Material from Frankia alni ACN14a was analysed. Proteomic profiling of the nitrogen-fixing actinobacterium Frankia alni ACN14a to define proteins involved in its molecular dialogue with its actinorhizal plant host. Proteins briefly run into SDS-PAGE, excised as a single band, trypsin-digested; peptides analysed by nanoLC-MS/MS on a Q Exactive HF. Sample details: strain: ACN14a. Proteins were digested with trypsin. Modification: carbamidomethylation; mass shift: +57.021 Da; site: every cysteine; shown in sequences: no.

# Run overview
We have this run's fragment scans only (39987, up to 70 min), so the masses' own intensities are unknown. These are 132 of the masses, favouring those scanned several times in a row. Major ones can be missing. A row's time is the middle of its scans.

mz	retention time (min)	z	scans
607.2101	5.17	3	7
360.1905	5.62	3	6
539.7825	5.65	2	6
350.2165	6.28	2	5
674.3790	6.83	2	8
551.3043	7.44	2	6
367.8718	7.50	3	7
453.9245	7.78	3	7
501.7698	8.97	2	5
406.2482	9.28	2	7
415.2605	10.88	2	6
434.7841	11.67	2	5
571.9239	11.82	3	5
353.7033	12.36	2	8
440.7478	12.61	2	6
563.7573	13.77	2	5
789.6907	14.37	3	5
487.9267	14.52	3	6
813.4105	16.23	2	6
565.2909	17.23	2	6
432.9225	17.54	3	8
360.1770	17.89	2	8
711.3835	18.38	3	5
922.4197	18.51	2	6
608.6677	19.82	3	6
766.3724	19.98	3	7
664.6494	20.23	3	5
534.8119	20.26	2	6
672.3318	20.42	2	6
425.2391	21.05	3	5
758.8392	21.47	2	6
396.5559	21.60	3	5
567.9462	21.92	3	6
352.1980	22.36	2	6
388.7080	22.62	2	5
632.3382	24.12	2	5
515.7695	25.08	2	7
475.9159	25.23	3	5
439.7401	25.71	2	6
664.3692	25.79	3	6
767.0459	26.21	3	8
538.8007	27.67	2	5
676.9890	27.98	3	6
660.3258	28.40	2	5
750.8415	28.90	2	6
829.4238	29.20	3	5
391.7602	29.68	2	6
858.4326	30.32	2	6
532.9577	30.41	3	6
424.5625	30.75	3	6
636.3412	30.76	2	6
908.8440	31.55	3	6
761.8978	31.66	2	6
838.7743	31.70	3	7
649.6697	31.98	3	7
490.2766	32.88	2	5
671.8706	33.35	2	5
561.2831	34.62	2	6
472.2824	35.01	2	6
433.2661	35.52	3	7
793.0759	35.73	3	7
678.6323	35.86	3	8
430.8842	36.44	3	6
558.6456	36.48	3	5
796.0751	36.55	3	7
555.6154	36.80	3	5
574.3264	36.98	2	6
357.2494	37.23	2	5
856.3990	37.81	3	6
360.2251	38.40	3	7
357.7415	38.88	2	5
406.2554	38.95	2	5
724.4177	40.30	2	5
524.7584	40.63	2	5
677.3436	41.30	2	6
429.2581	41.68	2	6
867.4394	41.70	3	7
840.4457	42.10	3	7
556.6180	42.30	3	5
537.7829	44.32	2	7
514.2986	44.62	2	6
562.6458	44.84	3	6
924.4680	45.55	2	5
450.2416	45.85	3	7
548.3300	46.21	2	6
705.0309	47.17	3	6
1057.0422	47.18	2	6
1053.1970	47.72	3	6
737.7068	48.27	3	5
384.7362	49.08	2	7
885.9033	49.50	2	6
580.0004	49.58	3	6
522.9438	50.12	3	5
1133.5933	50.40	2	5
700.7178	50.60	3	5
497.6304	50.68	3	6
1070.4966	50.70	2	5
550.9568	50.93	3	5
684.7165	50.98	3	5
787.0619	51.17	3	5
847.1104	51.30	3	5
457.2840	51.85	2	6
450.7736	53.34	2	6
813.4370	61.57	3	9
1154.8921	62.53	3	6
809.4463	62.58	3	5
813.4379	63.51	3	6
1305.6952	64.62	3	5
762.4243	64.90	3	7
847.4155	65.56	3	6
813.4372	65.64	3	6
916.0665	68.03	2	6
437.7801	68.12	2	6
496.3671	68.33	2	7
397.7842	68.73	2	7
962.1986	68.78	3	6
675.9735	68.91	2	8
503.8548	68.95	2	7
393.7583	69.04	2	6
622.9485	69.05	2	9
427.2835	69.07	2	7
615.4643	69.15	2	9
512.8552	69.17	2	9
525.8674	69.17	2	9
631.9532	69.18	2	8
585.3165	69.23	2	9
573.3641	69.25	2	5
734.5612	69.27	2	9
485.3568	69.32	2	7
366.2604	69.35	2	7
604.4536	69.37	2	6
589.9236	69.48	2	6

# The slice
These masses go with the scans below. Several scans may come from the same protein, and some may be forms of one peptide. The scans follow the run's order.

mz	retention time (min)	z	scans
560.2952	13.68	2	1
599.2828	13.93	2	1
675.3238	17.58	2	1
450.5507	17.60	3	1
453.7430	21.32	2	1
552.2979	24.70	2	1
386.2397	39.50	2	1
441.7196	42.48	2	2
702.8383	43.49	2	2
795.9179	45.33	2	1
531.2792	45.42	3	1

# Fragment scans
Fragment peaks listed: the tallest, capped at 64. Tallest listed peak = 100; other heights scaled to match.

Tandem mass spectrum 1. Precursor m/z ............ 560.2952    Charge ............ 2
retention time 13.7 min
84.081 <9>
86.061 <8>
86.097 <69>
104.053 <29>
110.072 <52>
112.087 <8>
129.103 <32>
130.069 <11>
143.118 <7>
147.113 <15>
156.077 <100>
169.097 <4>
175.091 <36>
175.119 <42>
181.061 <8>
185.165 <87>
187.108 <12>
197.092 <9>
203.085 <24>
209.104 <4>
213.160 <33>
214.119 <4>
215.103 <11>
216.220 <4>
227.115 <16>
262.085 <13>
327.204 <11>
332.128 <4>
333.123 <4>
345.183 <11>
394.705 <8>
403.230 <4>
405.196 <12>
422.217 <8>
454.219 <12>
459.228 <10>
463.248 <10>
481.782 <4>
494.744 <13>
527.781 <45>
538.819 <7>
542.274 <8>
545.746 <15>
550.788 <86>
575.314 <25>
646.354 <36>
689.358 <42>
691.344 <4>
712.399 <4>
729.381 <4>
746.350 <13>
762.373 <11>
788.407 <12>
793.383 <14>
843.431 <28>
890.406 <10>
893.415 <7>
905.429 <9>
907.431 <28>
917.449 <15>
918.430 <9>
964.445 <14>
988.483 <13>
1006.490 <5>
Matches:
1. IVNM(+15.99)ASNAGVK: 99%
Protein: 3-oxoacyl-[acyl-carrier protein] reductase (FRAAL5306, Q0RF12)
Interpreted peaks:
84.081: Imm-K-NH3
86.097: Imm-L/I
104.053: Imm-M
129.103: y1-H2O
147.113: y1
185.165: a2
213.160: b2
327.204: b3
333.123: int(NM(+15.99)A)
422.217: y9-CH4SO++
454.219: y9++
494.744: y10-H2O++
575.314: y6
646.354: y7
746.350: b7
793.383: y8
843.431: y9-CH4SO
890.406: y9-NH3
907.431: y9
988.483: y10-H2O
1006.490: y10

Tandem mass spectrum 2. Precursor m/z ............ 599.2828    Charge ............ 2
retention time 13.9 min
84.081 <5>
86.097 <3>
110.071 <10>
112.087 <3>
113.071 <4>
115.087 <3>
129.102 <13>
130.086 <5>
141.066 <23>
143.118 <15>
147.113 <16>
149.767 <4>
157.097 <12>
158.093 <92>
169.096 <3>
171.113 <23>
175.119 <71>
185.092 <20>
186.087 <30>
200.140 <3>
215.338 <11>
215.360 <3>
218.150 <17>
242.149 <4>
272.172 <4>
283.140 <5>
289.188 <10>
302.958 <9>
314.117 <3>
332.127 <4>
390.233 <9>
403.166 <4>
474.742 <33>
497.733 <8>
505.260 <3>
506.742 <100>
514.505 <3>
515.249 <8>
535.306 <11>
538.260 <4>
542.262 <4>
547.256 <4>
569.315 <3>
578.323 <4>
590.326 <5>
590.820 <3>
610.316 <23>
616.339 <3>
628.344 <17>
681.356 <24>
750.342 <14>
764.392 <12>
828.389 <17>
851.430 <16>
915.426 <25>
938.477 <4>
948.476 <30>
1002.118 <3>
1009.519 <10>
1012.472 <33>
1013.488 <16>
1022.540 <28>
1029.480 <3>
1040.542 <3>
Matches:
1. NAPSM(+15.99)AGYTAAK: 99%
Protein: 3-oxoacyl-[acyl-carrier protein] reductase (FRAAL5306, Q0RF12)
Interpreted peaks:
84.081: Imm-K-NH3
129.102: y1-H2O
130.086: y1-NH3
147.113: y1
157.097: int(PS-CO)
158.093: a2
169.096: int(AP)
185.092: int(PS)
186.087: b2
200.140: y2-H2O
218.150: y2
283.140: b3
289.188: y3
314.117: int(PSM(+15.99)-H2O)
332.127: int(PSM(+15.99))
390.233: y4
403.166: int(APSM(+15.99))
474.742: y10-CH4SO++
497.733: y10-H2O++
506.742: y10++
542.262: y11++
610.316: y6
681.356: y7
764.392: y8-CH4SO
828.389: y8
851.430: y9-CH4SO
915.426: y9
948.476: y10-CH4SO
1012.472: y10

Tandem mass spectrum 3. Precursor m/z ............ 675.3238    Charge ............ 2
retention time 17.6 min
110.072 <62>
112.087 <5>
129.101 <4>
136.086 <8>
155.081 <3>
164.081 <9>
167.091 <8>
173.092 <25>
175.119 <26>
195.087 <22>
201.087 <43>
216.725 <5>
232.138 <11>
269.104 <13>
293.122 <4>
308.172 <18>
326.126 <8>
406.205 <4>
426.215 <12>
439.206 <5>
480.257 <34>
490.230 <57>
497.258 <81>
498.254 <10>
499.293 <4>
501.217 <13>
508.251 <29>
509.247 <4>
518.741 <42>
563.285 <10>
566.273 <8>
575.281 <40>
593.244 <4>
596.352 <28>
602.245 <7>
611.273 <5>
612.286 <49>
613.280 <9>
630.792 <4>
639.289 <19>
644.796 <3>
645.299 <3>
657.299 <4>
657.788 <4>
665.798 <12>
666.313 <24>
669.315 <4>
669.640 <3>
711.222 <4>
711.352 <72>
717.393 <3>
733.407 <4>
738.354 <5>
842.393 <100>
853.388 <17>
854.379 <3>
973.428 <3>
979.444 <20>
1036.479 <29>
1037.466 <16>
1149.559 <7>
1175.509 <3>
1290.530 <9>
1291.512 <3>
Matches:
1. AELGHMVDAGHGR: 99%
Protein: 3-oxoacyl-[acyl-carrier protein] reductase (FRAAL5306, Q0RF12)
Interpreted peaks:
110.072: Imm-H
112.087: Imm-R-NH3
167.091: int(GH-CO)
173.092: a2
175.119: y1
195.087: int(GH)
201.087: b2
232.138: y2
269.104: int(HM)
308.172: int(LGH)
326.126: int(GHM)
426.215: y4
480.257: a5
490.230: y9++
497.258: y5
508.251: b5
518.741: y10++
566.273: y11-H2O++
575.281: y11++
612.286: y6
630.792: y12-H2O++
639.289: b6
666.313: precursor-H2O++
711.352: y7
738.354: b7
842.393: y8
853.388: b8
979.444: y9
1036.479: y10
1149.559: y11
1175.509: b12

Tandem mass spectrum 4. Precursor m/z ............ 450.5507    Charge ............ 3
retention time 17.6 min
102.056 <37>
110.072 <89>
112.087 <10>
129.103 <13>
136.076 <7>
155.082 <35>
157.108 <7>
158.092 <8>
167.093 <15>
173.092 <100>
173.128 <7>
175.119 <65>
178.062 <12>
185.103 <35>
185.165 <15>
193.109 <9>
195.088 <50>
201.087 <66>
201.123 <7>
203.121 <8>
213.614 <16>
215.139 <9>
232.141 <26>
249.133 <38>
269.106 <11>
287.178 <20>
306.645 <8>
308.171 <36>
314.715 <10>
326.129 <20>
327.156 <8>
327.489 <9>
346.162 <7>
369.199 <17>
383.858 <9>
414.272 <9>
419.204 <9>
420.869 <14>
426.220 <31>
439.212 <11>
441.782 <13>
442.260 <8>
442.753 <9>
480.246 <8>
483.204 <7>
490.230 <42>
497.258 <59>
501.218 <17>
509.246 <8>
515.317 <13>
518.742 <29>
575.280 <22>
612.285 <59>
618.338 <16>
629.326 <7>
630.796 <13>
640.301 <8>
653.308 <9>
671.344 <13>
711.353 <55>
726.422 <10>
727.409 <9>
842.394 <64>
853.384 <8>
Same neutral mass as scan 3, in a different charge state and at about the same time. The peaks in common include that scan's y4, y5, y6, y7, y8, y9++, y10++ and y11++.
Matches:
1. AELGHMVDAGHGR: 99%
Protein: 3-oxoacyl-[acyl-carrier protein] reductase (FRAAL5306, Q0RF12)
Interpreted peaks:
102.056: Imm-E
110.072: Imm-H
112.087: Imm-R-NH3
157.108: y1-H2O
158.092: y1-NH3
167.093: int(GH-CO)
173.092: a2
175.119: y1
185.103: y3++
195.088: int(GH)
201.087: b2
213.614: y4++
232.141: y2
249.133: y5++
269.106: int(HM)
306.645: y6++
308.171: int(LGH)
326.129: int(GHM)
346.162: y10+++
369.199: y3
383.858: y11+++
426.220: y4
439.212: int(LGHM)
483.204: int(HMVD)
490.230: y9++
497.258: y5
518.742: y10++
575.280: y11++
612.285: y6
630.796: y12-H2O++
711.353: y7
842.394: y8
853.384: b8

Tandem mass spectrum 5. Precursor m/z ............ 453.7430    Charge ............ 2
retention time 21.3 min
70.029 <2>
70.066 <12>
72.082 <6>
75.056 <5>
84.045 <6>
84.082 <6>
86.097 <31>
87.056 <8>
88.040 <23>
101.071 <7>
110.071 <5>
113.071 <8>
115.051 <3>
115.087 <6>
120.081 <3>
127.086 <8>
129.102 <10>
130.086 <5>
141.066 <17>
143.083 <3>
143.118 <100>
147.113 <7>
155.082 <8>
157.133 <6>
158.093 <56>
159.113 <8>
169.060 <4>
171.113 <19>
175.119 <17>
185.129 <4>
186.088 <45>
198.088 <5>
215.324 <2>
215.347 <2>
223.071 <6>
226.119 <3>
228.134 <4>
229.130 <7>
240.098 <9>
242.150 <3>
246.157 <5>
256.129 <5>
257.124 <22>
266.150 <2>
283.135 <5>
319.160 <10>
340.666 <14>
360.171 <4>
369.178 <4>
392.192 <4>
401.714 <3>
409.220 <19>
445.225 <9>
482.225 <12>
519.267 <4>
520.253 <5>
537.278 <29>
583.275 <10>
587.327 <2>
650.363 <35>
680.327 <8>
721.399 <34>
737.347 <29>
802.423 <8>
Matches:
1. NAALQYAR: 99%
Protein: 3-oxoacyl-[acyl-carrier protein] reductase (FRAAL5306, Q0RF12)
Interpreted peaks:
84.045: Imm-Q-NH3
86.097: Imm-L/I
87.056: a1
101.071: Imm-Q
115.087: int(AA-CO)
143.083: int(AA)
157.133: int(AL-CO)
158.093: a2
169.060: b2-NH3
175.119: y1
185.129: int(AL)
186.088: b2
229.130: a3
240.098: b3-NH3
242.150: int(LQ)
246.157: y2
257.124: b3
392.192: y3-NH3
409.220: y3
519.267: y4-H2O
520.253: y4-NH3
537.278: y4
650.363: y5
721.399: y6
Looks chimeric with: GIGPTYGDK/2 at m/z 454.23, with y1 147.113, b2 171.113, b3 228.134, y3 319.160, y4 482.225, y5 583.275, y6 680.327, y7 737.347

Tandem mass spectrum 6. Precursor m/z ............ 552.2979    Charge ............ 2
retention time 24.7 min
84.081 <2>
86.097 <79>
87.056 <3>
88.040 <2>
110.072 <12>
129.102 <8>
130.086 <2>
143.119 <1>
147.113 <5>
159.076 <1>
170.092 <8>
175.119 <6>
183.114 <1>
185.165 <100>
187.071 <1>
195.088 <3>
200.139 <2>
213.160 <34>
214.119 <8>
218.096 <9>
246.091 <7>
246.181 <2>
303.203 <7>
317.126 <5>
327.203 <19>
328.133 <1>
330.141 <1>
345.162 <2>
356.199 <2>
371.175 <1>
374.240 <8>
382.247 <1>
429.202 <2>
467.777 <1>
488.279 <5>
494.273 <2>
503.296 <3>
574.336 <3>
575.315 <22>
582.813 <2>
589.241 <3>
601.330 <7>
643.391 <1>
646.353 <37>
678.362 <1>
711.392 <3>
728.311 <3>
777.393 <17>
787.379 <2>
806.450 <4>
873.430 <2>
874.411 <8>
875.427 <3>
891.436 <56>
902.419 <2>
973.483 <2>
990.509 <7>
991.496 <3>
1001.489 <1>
Compared with scan 1, this peptide measures about 15.99 Da lighter. The peaks in common include that scan's b2, b3, y1, y6 and y7. Moved by the same mass: that scan's y8 to 777.393, y9 to 891.436, y10 to 990.509.
Matches:
1. IVNMASNAGVK: 99%
Protein: 3-oxoacyl-[acyl-carrier protein] reductase (FRAAL5306, Q0RF12)
Interpreted peaks:
84.081: Imm-K-NH3
86.097: Imm-L/I
87.056: Imm-N
129.102: y1-H2O
130.086: y1-NH3
147.113: y1
159.076: int(AS)
185.165: a2
213.160: b2
214.119: int(VN)
218.096: int(NM-CO)
246.091: int(NM)
246.181: y2
303.203: y3
317.126: int(NMA)
327.203: b3
330.141: int(SNAG)
345.162: int(VNM)
374.240: y4
488.279: y5
575.315: y6
646.353: y7
777.393: y8
873.430: y9-H2O
874.411: y9-NH3
891.436: y9
973.483: y10-NH3
990.509: y10

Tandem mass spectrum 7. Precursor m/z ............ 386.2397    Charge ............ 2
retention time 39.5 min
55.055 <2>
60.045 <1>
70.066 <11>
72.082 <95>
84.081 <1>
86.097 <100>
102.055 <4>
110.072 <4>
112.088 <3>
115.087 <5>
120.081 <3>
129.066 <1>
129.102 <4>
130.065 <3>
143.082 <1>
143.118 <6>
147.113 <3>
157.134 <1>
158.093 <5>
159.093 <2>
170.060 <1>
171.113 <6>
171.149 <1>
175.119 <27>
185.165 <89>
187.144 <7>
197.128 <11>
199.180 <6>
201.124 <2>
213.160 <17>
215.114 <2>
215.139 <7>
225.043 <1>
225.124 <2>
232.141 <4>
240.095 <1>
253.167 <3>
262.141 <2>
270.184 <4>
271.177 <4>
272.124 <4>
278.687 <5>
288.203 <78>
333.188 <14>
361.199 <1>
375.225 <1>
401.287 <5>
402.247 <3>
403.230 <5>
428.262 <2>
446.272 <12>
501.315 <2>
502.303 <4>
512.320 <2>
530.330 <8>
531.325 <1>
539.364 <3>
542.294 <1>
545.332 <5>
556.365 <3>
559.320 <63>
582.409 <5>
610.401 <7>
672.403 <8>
Matches:
1. VLGVDLR: 99%
Protein: 3-oxoacyl-[acyl-carrier protein] reductase (FRAAL5306, Q0RF12)
Interpreted peaks:
72.082: Imm-V
86.097: Imm-L/I
112.088: Imm-R-NH3
143.118: int(LG-CO)
158.093: y1-NH3
171.113: int(LG)
175.119: y1
185.165: a2
213.160: b2
270.184: b3
271.177: y2-NH3
272.124: int(GVD)
288.203: y2
403.230: y3
502.303: y4
542.294: y5-NH3
559.320: y5
672.403: y6

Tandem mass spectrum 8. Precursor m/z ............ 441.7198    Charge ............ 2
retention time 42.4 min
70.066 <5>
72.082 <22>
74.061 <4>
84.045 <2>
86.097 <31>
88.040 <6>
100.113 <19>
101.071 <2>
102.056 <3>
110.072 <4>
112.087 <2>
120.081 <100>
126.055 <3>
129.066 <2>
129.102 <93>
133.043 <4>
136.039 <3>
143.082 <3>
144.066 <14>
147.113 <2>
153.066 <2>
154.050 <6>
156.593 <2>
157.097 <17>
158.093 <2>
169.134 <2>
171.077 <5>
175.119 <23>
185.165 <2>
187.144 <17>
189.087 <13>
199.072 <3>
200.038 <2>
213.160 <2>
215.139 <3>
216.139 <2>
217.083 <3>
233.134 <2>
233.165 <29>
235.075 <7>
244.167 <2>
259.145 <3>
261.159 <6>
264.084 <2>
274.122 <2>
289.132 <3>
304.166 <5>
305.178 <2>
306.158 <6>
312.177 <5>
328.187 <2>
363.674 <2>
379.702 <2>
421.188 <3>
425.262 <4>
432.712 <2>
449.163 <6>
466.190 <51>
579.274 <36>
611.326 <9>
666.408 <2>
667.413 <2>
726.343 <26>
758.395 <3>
Matches:
1. GVFLCMR: 99%
Protein: 3-oxoacyl-[acyl-carrier protein] reductase (FRAAL5306, Q0RF12)
Interpreted peaks:
72.082: Imm-V
86.097: Imm-L/I
112.087: Imm-R-NH3
120.081: Imm-F
129.102: a2
133.043: Imm-C(cam)
157.097: b2
158.093: y1-NH3
175.119: y1
233.165: int(FL-CO)
261.159: int(FL)
274.122: int(LC)
289.132: y2-NH3
304.166: b3
306.158: y2
363.674: y5++
421.188: int(FLC)
432.712: precursor-H2O++
449.163: y3-NH3
466.190: y3
579.274: y4
726.343: y5

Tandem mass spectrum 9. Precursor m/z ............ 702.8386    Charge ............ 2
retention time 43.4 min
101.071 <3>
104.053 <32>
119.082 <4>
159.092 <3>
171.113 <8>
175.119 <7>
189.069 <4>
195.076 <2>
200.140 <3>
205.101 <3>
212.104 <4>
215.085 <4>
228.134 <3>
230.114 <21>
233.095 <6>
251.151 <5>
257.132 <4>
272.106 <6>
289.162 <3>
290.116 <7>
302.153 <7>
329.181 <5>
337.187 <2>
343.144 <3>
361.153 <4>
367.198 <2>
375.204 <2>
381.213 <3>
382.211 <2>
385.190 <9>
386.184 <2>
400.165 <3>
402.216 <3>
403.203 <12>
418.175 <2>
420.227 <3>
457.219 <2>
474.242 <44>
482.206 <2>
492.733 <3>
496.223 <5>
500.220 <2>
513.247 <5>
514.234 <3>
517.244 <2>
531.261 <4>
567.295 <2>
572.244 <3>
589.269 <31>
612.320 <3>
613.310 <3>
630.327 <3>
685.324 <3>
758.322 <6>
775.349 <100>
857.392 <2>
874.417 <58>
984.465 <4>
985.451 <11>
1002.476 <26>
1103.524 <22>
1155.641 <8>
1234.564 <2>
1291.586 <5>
Matches:
1. LGMTQVWDANNR: 99%
Protein: Large ribosomal subunit protein uL3 (rplC, Q0RRS1)
Interpreted peaks:
101.071: Imm-Q
104.053: Imm-M
159.092: Imm-W
171.113: b2
175.119: y1
189.069: int(GM)
200.140: int(QV-CO)
205.101: int(MT-CO)
212.104: int(TQ-H2O)
215.085: int(MT-H2O)
228.134: int(QV)
230.114: int(TQ)
233.095: int(MT)
272.106: int(GMT-H2O)
289.162: y2
290.116: int(GMT)
302.153: b3
329.181: int(TQV)
343.144: int(MTQ-H2O)
361.153: int(MTQ)
375.204: a4
385.190: b4-H2O
403.203: b4
418.175: int(GMTQ)
457.219: y4-NH3
474.242: y4
492.733: y8-H2O++
513.247: b5-H2O
514.234: b5-NH3
531.261: b5
572.244: y5-NH3
589.269: y5
612.320: b6-H2O
630.327: b6
758.322: y6-NH3
775.349: y6
857.392: y7-NH3
874.417: y7
984.465: b9-H2O
985.451: b9-NH3
1002.476: b9
1103.524: y9
1234.564: y10
1291.586: y11

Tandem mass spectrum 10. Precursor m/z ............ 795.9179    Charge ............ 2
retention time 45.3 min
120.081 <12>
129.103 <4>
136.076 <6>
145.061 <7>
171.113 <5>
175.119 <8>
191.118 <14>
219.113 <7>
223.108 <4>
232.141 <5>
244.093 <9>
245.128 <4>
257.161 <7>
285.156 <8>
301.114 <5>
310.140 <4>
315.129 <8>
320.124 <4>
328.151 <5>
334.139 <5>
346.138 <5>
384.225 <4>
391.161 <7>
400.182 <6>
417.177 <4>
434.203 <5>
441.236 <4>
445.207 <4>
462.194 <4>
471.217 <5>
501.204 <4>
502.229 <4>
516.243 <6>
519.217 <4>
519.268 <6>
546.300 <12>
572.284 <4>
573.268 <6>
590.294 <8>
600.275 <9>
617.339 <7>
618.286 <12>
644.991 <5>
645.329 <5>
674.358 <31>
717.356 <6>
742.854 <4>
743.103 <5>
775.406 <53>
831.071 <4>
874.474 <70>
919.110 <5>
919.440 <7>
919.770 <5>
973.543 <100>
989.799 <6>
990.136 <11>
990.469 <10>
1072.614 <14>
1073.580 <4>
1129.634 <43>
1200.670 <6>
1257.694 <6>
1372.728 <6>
Matches:
1. AFDGAGVVVTGAGSGLGR: 99%
Protein: 3-oxoacyl-[acyl-carrier protein] reductase (FRAAL5306, Q0RF12)
Interpreted peaks:
120.081: Imm-F
145.061: int(GS)
171.113: int(GL)
175.119: y1
191.118: a2
219.113: b2
232.141: y2
244.093: int(DGA)
285.156: int(GAGV)
301.114: int(DGAG)
320.124: int(FDG)
334.139: b3
391.161: b4
434.203: a5
462.194: b5
519.217: b6
546.300: y6
590.294: a7
600.275: b7-H2O
617.339: y7
618.286: b7
674.358: y8
717.356: b8
775.406: y9
874.474: y10
973.543: y11
1072.614: y12
1129.634: y13
1200.670: y14
1257.694: y15
1372.728: y16

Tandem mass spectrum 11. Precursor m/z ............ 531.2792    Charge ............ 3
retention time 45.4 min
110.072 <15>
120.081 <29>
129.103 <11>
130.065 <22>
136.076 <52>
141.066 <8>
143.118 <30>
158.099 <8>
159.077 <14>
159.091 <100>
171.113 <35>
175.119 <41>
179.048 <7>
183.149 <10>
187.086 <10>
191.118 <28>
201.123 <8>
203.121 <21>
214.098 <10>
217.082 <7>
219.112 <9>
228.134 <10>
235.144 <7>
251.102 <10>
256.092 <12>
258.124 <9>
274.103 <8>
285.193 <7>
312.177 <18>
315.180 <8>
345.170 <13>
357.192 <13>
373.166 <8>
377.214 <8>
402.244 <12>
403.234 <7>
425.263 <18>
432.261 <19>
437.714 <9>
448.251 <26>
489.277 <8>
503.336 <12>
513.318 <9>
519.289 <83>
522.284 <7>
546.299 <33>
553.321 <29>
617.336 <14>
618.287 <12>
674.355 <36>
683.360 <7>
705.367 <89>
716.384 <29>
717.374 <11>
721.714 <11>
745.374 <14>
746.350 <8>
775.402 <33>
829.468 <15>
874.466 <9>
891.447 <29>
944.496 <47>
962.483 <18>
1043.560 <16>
Matches:
1. AFDGAGVVVTGAGSGLGR isolated at M+1: 99%
Protein: 3-oxoacyl-[acyl-carrier protein] reductase (FRAAL5306, Q0RF12)
Interpreted peaks:
120.081: Imm-F
175.119: y1
191.118: a2
219.112: b2
228.134: int(AGV)
402.244: y4
489.277: y5
546.299: y6
617.336: y7
618.287: b7
674.355: y8
775.402: y9
874.466: y10

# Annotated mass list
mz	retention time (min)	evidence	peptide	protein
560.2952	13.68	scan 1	IVNM(+15.99)ASNAGVK	3-oxoacyl-[acyl-carrier protein] reductase (Q0RF12)
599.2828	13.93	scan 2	NAPSM(+15.99)AGYTAAK	3-oxoacyl-[acyl-carrier protein] reductase (Q0RF12)
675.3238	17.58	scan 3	AELGHMVDAGHGR	3-oxoacyl-[acyl-carrier protein] reductase (Q0RF12)
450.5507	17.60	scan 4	AELGHMVDAGHGR	3-oxoacyl-[acyl-carrier protein] reductase (Q0RF12)
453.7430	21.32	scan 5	NAALQYAR	3-oxoacyl-[acyl-carrier protein] reductase (Q0RF12)
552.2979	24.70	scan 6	IVNMASNAGVK	3-oxoacyl-[acyl-carrier protein] reductase (Q0RF12)
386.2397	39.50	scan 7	VLGVDLR	3-oxoacyl-[acyl-carrier protein] reductase (Q0RF12)
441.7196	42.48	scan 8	GVFLCMR	3-oxoacyl-[acyl-carrier protein] reductase (Q0RF12)
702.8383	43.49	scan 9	LGMTQVWDANNR	rplC
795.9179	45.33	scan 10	AFDGAGVVVTGAGSGLGR	3-oxoacyl-[acyl-carrier protein] reductase (Q0RF12)
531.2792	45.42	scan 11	AFDGAGVVVTGAGSGLGR isolated at M+1	3-oxoacyl-[acyl-carrier protein] reductase (Q0RF12)

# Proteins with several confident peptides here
- Scans 1, 2, 3, 4, 5, 6, 7, 8, 10 and 11: 7 peptides of 3-oxoacyl-[acyl-carrier protein] reductase (FRAAL5306, Q0RF12). These scans cover residues 2-19, 110-159 and 168-175 of its 248 residues.